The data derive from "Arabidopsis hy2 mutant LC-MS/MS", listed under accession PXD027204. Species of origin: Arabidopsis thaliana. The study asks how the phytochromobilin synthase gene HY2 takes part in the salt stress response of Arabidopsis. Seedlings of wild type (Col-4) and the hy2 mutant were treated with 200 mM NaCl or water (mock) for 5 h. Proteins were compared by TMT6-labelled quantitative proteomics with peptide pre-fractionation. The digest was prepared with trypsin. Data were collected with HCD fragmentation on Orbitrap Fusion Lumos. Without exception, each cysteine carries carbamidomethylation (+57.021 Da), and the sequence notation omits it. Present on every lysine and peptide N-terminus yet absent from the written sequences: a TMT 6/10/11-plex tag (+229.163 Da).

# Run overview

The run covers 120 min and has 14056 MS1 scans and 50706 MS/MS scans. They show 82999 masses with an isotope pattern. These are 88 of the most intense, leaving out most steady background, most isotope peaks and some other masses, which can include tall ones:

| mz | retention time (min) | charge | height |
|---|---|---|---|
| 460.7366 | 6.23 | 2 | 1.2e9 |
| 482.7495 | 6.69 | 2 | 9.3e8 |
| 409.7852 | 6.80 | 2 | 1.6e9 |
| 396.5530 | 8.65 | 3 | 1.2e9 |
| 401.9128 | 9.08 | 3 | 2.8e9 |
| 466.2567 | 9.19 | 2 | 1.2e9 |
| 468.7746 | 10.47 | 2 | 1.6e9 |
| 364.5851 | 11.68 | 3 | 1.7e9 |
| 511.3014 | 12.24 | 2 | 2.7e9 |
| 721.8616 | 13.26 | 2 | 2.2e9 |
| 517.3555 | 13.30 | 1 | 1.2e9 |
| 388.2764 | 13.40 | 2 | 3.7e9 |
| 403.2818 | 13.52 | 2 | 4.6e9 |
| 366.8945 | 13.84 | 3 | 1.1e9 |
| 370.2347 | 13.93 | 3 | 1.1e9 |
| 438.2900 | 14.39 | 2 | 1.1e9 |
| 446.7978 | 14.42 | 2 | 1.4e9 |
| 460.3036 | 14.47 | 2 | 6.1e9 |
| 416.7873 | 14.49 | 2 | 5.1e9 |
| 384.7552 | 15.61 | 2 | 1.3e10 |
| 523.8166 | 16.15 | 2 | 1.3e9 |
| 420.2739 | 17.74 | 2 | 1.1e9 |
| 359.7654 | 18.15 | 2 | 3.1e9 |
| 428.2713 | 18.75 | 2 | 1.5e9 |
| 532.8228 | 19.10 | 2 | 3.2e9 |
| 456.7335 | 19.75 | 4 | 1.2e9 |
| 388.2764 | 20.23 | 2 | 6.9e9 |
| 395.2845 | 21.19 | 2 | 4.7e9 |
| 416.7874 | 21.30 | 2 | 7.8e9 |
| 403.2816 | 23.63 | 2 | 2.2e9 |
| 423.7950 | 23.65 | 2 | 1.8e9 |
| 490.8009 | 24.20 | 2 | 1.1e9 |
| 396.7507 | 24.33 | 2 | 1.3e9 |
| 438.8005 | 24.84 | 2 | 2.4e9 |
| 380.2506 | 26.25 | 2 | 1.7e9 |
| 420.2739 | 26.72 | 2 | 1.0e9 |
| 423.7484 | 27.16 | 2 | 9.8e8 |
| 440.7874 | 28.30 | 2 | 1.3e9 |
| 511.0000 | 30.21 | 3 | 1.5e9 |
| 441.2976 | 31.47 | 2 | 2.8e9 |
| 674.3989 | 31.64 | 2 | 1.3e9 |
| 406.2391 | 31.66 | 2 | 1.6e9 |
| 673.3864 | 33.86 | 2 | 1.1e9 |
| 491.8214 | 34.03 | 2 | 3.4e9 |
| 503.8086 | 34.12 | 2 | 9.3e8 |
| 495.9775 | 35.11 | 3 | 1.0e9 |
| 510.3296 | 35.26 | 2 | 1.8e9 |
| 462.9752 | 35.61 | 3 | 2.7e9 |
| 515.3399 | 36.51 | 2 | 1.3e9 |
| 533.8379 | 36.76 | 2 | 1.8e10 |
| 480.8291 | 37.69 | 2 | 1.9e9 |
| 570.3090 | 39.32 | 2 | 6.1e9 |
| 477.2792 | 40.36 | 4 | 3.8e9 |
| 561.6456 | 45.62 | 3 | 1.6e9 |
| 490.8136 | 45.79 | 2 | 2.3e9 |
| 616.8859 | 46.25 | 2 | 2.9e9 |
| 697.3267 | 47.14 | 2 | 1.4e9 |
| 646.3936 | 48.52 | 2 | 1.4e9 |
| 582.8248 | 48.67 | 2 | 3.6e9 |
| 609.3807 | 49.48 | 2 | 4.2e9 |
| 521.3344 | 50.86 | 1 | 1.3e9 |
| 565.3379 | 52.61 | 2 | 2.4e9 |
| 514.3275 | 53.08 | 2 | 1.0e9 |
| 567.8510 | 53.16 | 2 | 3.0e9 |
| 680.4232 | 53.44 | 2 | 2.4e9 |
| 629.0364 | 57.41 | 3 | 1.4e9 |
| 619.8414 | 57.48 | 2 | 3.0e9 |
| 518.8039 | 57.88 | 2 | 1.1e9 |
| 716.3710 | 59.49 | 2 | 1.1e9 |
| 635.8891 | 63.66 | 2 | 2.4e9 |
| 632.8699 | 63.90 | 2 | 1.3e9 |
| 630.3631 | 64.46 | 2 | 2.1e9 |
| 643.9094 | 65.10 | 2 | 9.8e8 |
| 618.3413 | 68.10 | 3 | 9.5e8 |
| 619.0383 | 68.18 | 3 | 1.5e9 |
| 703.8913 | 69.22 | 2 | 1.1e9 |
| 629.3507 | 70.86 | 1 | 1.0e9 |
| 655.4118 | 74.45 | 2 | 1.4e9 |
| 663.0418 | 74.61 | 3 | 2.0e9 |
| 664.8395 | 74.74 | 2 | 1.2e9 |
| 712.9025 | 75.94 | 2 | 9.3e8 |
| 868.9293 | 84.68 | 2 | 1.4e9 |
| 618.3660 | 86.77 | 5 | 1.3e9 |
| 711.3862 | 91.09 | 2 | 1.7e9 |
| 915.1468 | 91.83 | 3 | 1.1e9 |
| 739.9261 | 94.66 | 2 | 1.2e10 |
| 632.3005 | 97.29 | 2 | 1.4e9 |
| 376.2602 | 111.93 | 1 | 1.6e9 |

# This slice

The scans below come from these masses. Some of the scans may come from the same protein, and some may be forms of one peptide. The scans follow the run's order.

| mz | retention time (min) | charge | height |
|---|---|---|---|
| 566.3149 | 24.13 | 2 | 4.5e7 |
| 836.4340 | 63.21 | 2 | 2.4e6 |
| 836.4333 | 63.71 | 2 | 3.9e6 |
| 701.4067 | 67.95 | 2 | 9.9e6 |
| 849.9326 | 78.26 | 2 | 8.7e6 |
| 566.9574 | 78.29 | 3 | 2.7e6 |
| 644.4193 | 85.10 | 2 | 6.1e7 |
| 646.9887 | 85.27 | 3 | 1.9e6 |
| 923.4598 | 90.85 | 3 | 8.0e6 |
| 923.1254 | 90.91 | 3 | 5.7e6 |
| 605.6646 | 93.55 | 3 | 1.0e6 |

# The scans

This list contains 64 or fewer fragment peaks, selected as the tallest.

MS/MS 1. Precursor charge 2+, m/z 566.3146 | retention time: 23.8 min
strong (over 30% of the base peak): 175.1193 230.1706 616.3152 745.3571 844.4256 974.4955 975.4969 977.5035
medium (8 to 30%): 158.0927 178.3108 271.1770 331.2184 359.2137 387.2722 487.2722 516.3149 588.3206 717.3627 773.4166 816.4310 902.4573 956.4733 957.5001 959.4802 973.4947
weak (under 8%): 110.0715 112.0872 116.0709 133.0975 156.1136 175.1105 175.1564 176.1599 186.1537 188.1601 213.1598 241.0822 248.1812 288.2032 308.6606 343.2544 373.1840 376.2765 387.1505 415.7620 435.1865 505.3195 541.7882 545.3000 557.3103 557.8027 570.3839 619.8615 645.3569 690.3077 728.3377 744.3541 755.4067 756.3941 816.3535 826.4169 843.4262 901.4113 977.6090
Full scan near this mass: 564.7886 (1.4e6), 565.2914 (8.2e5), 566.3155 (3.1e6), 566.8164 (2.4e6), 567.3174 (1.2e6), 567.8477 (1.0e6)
Possible peptides:
* EQEEVLR (99%)
Protein: hypothetical protein (At1g27090, A0A178W3A8)
Explained peaks:
  175.1193 y1
  288.2032 y2
  387.2722 y3
  516.3149 y4
  645.3569 y5
  773.4166 y6
  359.2137 b1
  487.2722 b2
  616.3152 b3
  745.3571 b4
  844.4256 b5
  158.0927 y1-NH3
  271.1770 y2-NH3
  755.4067 y6-H2O
  756.3941 y6-NH3
  728.3377 b4-NH3
  826.4169 b5-H2O
  331.2184 a1
  588.3206 a3
  717.3627 a4
  816.4310 a5
  557.3103 precursor-H2O++
  557.8027 precursor-NH3++
  213.1598 internal VL
  387.1505 internal QEE
  112.0872 imm(R-NH3)
  230.1706 whole tag

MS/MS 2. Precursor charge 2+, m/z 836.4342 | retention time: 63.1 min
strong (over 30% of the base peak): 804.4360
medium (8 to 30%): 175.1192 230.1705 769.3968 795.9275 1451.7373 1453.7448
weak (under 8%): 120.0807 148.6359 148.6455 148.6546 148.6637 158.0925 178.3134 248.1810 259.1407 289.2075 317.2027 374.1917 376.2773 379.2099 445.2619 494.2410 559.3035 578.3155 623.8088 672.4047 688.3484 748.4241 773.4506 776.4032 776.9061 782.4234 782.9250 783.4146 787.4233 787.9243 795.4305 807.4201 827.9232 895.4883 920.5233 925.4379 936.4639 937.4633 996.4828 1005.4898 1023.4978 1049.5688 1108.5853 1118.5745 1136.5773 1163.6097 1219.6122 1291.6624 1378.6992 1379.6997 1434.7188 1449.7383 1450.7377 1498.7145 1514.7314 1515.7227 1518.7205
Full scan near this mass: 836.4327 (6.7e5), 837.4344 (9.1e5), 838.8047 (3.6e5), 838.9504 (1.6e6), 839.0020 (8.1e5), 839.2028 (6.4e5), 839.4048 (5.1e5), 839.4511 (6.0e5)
Possible peptides:
* SQNEFTSIM[Oxidation]LTR (99%)
Protein: hypothetical protein (At1g27090, A0A178W3A8)
Explained peaks:
  175.1192 y1
  317.2027 b1
  445.2619 b2
  559.3035 b3
  688.3484 b4
  936.4639 b6
  1023.4978 b7
  1136.5773 b8
  158.0925 y1-NH3
  259.1407 y2-NH3
  672.4047 y6-CH4SO
  773.4506 y7-CH4SO
  920.5233 y8-CH4SO
  1049.5688 y9-CH4SO
  1163.6097 y10-CH4SO
  1291.6624 y11-CH4SO
  1005.4898 b7-H2O
  1118.5745 b8-H2O
  1219.6122 b9-CH4SO
  1378.6992 b10-H2O
  289.2075 a1
  1108.5853 a8
  804.4360 precursor-CH4SO++
  827.9232 precursor-NH3++
  120.0807 imm(F)
  230.1705 whole tag
  1379.6997 b10-H2O isotope

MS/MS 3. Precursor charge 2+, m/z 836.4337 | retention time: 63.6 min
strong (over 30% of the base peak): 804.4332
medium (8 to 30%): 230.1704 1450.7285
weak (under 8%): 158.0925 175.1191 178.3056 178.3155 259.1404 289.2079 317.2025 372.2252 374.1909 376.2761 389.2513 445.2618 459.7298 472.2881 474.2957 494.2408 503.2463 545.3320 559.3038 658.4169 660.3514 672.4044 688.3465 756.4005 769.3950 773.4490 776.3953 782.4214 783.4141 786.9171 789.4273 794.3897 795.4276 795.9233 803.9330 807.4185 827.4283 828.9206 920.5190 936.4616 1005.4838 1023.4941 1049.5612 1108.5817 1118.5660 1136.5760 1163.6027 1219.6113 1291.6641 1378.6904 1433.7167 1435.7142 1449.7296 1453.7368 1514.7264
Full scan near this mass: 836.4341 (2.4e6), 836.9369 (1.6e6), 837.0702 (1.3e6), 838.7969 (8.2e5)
Same precursor as scan 2. Shared peaks include scan 2's b1, b2, b3, b4, b6, b7, b8 and y1.
Possible peptides:
* SQNEFTSIM[Oxidation]LTR (99%)
Protein: hypothetical protein (At1g27090, A0A178W3A8)
Explained peaks:
  175.1191 y1
  389.2513 y3
  317.2025 b1
  445.2618 b2
  559.3038 b3
  688.3465 b4
  936.4616 b6
  1023.4941 b7
  1136.5760 b8
  158.0925 y1-NH3
  259.1404 y2-NH3
  372.2252 y3-NH3
  472.2881 y4-CH4SO
  672.4044 y6-CH4SO
  773.4490 y7-CH4SO
  920.5190 y8-CH4SO
  1049.5612 y9-CH4SO
  1163.6027 y10-CH4SO
  1291.6641 y11-CH4SO
  1005.4838 b7-H2O
  1118.5660 b8-H2O
  1219.6113 b9-CH4SO
  1378.6904 b10-H2O
  289.2079 a1
  660.3514 a4
  1108.5817 a8
  804.4332 precursor-CH4SO++
  827.4283 precursor-H2O++
  230.1704 whole tag

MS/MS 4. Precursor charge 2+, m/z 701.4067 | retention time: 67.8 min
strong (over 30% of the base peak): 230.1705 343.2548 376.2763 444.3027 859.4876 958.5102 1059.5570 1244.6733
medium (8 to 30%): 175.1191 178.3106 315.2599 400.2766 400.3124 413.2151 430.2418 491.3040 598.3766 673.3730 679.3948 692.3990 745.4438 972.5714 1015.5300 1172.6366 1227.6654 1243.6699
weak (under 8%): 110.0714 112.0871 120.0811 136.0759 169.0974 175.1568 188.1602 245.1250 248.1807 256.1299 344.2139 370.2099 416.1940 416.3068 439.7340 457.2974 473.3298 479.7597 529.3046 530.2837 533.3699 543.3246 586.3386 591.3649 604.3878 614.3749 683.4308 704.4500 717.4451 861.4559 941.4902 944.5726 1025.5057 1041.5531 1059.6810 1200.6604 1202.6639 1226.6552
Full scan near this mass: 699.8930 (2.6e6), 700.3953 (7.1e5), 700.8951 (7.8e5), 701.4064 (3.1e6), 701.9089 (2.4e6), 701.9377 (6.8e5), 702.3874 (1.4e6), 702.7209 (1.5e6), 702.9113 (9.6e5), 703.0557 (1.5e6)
Possible peptides:
* ITPGFNLPASR (99%)
Protein: Appr-1-p processing enzyme family protein (At2g40600, Q8H114)
Explained peaks:
  175.1191 y1
  430.2418 y4
  543.3246 y5
  861.4559 y8
  958.5102 y9
  479.7597 y9++
  1059.5570 y10
  530.2837 y10++
  343.2548 b1
  444.3027 b2
  598.3766 b4
  745.4438 b5
  859.4876 b6
  972.5714 b7
  245.1250 y2-NH3
  413.2151 y4-NH3
  941.4902 y9-NH3
  1041.5531 y10-H2O
  315.2599 a1
  416.3068 a2
  717.4451 a5
  944.5726 a7
  692.3990 precursor-H2O++
  169.0974 internal PA
  256.1299 internal TPG
  416.1940 internal PGFN
  112.0871 imm(R-NH3)
  120.0811 imm(F)
  230.1705 whole tag

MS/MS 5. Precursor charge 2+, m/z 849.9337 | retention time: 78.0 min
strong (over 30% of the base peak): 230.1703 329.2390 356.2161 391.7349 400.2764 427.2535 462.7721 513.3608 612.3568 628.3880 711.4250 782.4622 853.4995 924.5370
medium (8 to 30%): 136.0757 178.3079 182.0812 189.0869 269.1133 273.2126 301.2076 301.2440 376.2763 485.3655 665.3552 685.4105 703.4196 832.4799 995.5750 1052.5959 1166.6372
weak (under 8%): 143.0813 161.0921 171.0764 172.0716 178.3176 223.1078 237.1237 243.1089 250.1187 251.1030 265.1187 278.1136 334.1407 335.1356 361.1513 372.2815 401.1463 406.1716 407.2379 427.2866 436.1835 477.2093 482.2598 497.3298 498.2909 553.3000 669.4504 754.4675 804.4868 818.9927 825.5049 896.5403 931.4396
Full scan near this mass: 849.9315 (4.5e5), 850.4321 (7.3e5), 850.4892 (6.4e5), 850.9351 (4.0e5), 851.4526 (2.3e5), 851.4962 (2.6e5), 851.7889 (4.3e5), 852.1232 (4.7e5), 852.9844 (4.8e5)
Possible peptides:
* APVDVAAAAGNYTSY (99%)
Protein: hypothetical protein (At1g27090, A0A178W3A8)
Explained peaks:
  182.0812 y1
  269.1133 y2
  301.2076 b1
  497.3298 b3
  612.3568 b4
  711.4250 b5
  782.4622 b6
  853.4995 b7
  924.5370 b8
  995.5750 b9
  1052.5959 b10
  1166.6372 b11
  251.1030 y2-H2O
  273.2126 a1
  754.4675 a6
  825.5049 a7
  896.5403 a8
  243.1089 internal AGN
  335.1356 internal GNY
  406.1716 internal AGNY
  436.1835 internal GNYT
  482.2598 internal PVDVA
  553.3000 internal PVDVAA
  136.0757 imm(Y)
  230.1703 whole tag

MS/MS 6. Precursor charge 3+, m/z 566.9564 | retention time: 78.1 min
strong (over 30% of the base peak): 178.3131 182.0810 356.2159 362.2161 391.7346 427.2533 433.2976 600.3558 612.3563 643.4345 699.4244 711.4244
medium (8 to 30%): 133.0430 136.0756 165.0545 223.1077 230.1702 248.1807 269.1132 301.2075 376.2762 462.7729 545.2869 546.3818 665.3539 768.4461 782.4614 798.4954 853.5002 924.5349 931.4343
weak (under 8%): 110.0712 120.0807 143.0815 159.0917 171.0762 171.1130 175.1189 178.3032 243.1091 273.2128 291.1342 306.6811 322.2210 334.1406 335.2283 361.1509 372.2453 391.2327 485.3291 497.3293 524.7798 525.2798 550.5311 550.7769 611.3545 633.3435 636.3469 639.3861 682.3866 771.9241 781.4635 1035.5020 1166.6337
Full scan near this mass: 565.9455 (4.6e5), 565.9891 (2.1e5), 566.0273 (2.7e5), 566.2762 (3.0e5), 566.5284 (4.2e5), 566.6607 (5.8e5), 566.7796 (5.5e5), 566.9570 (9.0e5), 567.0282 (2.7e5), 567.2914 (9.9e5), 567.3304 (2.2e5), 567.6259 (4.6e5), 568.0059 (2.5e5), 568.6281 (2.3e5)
The same neutral mass as scan 5, at another charge and at about the same time. Recurring here: scan 5's b4, b5, b6, b7, b8, b11, y1 and y2.
Possible peptides:
* APVDVAAAAGNYTSY (99%)
Protein: hypothetical protein (At1g27090, A0A178W3A8)
Explained peaks:
  182.0810 y1
  269.1132 y2
  301.2075 b1
  497.3293 b3
  612.3563 b4
  711.4244 b5
  782.4614 b6
  853.5002 b7
  924.5349 b8
  1166.6337 b11
  273.2128 a1
  243.1091 internal AGN
  136.0756 imm(Y)
  230.1702 whole tag

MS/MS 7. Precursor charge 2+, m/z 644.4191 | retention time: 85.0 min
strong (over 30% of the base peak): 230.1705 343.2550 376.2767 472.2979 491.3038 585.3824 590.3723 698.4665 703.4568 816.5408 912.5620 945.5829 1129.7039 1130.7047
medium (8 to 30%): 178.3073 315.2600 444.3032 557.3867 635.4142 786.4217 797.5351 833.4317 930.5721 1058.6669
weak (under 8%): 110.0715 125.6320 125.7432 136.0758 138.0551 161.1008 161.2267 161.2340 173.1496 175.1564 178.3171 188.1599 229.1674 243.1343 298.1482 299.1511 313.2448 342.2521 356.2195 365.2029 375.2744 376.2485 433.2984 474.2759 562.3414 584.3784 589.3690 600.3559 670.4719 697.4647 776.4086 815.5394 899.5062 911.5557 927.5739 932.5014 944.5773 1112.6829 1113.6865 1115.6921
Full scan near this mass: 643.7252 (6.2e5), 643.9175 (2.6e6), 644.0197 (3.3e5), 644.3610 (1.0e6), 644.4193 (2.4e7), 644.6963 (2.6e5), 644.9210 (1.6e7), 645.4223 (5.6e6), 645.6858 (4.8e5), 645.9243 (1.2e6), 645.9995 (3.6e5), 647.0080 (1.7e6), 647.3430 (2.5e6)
Possible peptides:
* LELLVDK (65%)
* IELLVDK (35%)
I/L variants: identical fragment masses.
Protein: Vesicle-associated membrane protein 713 (VAMP713, Q9LFP1) (or a close relative)
Explained peaks, taking the likeliest candidate:
  376.2767 y1
  491.3038 y2
  590.3723 y3
  703.4568 y4
  816.5408 y5
  945.5829 y6
  343.2550 b1
  472.2979 b2
  585.3824 b3
  698.4665 b4
  797.5351 b5
  912.5620 b6
  474.2759 y2-NH3
  927.5739 y6-H2O
  315.2600 a1
  444.3032 a2
  557.3867 a3
  670.4719 a4
  635.4142 precursor-H2O++
  243.1343 internal EL
  356.2195 internal ELL
  230.1705 whole tag

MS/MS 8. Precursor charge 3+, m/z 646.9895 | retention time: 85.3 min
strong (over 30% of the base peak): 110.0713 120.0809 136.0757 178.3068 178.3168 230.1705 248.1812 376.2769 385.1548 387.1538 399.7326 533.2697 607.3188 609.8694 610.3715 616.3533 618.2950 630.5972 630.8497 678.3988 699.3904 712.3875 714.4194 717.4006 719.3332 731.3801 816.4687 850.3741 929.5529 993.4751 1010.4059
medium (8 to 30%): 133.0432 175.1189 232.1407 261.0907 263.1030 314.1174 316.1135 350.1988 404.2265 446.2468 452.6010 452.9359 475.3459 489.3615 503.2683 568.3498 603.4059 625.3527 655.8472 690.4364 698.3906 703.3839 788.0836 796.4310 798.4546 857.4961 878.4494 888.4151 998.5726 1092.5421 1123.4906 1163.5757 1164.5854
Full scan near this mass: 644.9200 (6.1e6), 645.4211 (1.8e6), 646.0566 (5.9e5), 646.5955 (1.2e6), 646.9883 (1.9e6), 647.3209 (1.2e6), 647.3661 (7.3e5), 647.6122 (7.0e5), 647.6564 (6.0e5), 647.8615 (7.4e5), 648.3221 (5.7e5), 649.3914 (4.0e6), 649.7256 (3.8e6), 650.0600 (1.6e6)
Possible peptides:
* TDGLTVLCMADETAGR (99%)
Protein: Vesicle-associated membrane protein 713 (VAMP713, Q9LFP1)
Explained peaks:
  175.1189 y1
  232.1407 y2
  404.2265 y4
  533.2697 y5
  719.3332 y7
  850.3741 y8
  1010.4059 y9
  1123.4906 y10
  446.2468 b2
  503.2683 b3
  616.3533 b4
  717.4006 b5
  816.4687 b6
  929.5529 b7
  699.3904 b5-H2O
  798.4546 b6-H2O
  316.1135 internal ADE
  133.0432 imm(C(cam))
  230.1705 whole tag

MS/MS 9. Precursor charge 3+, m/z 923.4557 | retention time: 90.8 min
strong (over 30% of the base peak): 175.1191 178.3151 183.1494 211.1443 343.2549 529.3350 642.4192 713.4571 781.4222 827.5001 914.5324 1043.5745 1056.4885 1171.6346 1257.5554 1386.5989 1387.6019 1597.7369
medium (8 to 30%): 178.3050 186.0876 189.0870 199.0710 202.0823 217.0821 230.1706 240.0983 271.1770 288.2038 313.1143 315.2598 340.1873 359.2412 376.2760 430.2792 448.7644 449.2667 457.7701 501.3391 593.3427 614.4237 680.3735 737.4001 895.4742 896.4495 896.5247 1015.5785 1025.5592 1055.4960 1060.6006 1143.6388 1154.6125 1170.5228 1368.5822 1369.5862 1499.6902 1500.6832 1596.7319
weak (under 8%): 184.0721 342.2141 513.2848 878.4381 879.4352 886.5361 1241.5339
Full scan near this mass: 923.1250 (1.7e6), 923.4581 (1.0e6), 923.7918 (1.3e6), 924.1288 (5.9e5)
Possible peptides:
* LWLANSEQPIESNCN[Deamidated]TSYAALR as its M+1 isotope (55%)
* LWLANSEQPIESN[Deamidated]CNTSYAALR as its M+1 isotope (35%)
Protein: hypothetical protein (At1g27090, A0A178W3A8)
Explained peaks, taking the likeliest candidate:
  175.1191 y1
  288.2038 y2
  359.2412 y3
  430.2792 y4
  593.3427 y5
  680.3735 y6
  781.4222 y7
  896.4495 y8
  1056.4885 y9
  1170.5228 y10
  1257.5554 y11
  1386.5989 y12
  1499.6902 y13
  1596.7319 y14
  343.2549 b1
  529.3350 b2
  642.4192 b3
  713.4571 b4
  827.5001 b5
  914.5324 b6
  1043.5745 b7
  1171.6346 b8
  271.1770 y2-NH3
  342.2141 y3-NH3
  878.4381 y8-H2O
  1368.5822 y12-H2O
  896.5247 b6-H2O
  1025.5592 b7-H2O
  1154.6125 b8-NH3
  315.2598 a1
  501.3391 a2
  614.4237 a3
  886.5361 a6
  1015.5785 a7
  1143.6388 a8
  183.1494 internal PI-CO
  184.0721 internal NS-H2O
  186.0876 internal AN
  189.0870 internal TS
  199.0710 internal SE-H2O
  202.0823 internal NS
  211.1443 internal PI
  217.0821 internal SE
  340.1873 internal PIE
  230.1706 whole tag
  879.4352 y8-H2O isotope
  1369.5862 y12-H2O isotope
  1387.6019 y12 isotope
  1500.6832 y13 isotope
  1597.7369 y14 isotope

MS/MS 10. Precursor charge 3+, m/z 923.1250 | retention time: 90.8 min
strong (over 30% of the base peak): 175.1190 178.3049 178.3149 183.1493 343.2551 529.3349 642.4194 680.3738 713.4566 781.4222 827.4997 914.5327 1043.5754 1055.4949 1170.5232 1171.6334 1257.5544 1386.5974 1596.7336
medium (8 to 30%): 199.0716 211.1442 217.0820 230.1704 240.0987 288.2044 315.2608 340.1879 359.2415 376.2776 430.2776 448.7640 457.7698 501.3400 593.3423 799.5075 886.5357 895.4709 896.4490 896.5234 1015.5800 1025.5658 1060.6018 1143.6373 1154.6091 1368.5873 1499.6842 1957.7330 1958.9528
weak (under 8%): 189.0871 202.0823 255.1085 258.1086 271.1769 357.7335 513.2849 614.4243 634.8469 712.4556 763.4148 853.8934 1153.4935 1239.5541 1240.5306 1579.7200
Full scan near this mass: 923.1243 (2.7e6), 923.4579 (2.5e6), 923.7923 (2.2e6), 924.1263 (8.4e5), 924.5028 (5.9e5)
Possible peptides:
* LWLANSEQPIESN[Deamidated]CNTSYAALR (50%)
* LWLANSEQPIESNCN[Deamidated]TSYAALR (45%)
The fragments leave the site open.
Protein: hypothetical protein (At1g27090, A0A178W3A8)
Explained peaks, taking the likeliest candidate:
  175.1190 y1
  288.2044 y2
  359.2415 y3
  430.2776 y4
  593.3423 y5
  680.3738 y6
  781.4222 y7
  895.4709 y8
  1055.4949 y9
  1170.5232 y10
  1257.5544 y11
  1386.5974 y12
  1499.6842 y13
  1596.7336 y14
  343.2551 b1
  529.3349 b2
  642.4194 b3
  713.4566 b4
  827.4997 b5
  914.5327 b6
  1043.5754 b7
  1171.6334 b8
  271.1769 y2-NH3
  763.4148 y7-H2O
  1153.4935 y10-NH3
  1239.5541 y11-H2O
  1240.5306 y11-NH3
  1368.5873 y12-H2O
  1579.7200 y14-NH3
  853.8934 y15-H2O++
  896.5234 b6-H2O
  1025.5658 b7-H2O
  1154.6091 b8-NH3
  315.2608 a1
  501.3400 a2
  614.4243 a3
  799.5075 a5
  886.5357 a6
  1015.5800 a7
  1143.6373 a8
  183.1493 internal PI-CO
  189.0871 internal TS
  199.0716 internal SE-H2O
  202.0823 internal NS
  211.1442 internal PI
  217.0820 internal SE
  240.0987 internal EQ-H2O
  258.1086 internal EQ
  340.1879 internal PIE
  230.1704 whole tag

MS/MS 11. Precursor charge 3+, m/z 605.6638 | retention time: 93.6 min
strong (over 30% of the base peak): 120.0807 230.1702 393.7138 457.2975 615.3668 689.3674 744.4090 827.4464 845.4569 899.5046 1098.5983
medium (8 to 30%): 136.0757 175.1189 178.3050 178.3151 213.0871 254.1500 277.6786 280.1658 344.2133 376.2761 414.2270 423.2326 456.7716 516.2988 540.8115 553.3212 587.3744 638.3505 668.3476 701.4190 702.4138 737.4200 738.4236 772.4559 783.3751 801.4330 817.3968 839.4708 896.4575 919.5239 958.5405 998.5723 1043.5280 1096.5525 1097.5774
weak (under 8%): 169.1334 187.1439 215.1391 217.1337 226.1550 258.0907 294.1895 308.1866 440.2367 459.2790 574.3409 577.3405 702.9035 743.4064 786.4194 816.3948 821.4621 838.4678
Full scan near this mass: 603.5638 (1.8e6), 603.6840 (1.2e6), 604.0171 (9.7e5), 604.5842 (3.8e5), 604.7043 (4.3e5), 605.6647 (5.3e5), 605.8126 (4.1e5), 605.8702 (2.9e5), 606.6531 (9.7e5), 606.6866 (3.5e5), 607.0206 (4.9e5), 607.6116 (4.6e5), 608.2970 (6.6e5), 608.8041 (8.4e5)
Possible peptides:
* NIPFAFLDDIHQR (99%)
Protein: Vesicle-associated membrane protein 713 (VAMP713, Q9LFP1)
Explained peaks:
  175.1189 y1
  440.2367 y3
  553.3212 y4
  668.3476 y5
  783.3751 y6
  896.4575 y7
  1043.5280 y8
  344.2133 b1
  457.2975 b2
  701.4190 b4
  772.4559 b5
  919.5239 b6
  1096.5525 y9-H2O
  120.0807 imm(F)
  230.1702 whole tag

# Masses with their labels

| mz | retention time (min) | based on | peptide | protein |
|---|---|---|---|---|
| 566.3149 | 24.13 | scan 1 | EQEEVLR | hypothetical protein (A0A178W3A8) |
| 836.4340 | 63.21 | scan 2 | SQNEFTSIM[Oxidation]LTR | hypothetical protein (A0A178W3A8) |
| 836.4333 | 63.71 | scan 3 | SQNEFTSIM[Oxidation]LTR | hypothetical protein (A0A178W3A8) |
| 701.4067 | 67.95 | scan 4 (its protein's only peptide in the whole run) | ITPGFNLPASR | Appr-1-p processing enzyme family protein (Q8H114) (rests on one peptide) |
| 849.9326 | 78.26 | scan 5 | APVDVAAAAGNYTSY | hypothetical protein (A0A178W3A8) |
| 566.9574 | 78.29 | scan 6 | APVDVAAAAGNYTSY | hypothetical protein (A0A178W3A8) |
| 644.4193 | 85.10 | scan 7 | LELLVDK (I or L uncertain) | VAMP713 (or a close relative) |
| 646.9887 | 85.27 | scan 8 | TDGLTVLCMADETAGR | VAMP713 |
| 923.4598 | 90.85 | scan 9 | LWLANSEQPIESNCN[Deamidated]TSYAALR as its M+1 isotope (uncertain) | hypothetical protein (A0A178W3A8) |
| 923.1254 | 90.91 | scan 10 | LWLANSEQPIESN[Deamidated]CNTSYAALR (site uncertain) | hypothetical protein (A0A178W3A8) |
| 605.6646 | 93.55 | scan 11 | NIPFAFLDDIHQR | VAMP713 |

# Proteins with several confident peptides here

- Scans 1, 2, 3, 5, 6, 9 and 10: 4 peptides of hypothetical protein (At1g27090, A0A178W3A8). These scans cover residues 48-54, 136-147, 207-228 and 248-262 of its 420 residues.
- Scans 7, 8 and 11: 3 peptides of Vesicle-associated membrane protein 713 (VAMP713, Q9LFP1). These scans cover residues 59-87 and 156-162 of its 221 residues. 1 of the peptides could also come from a close relative.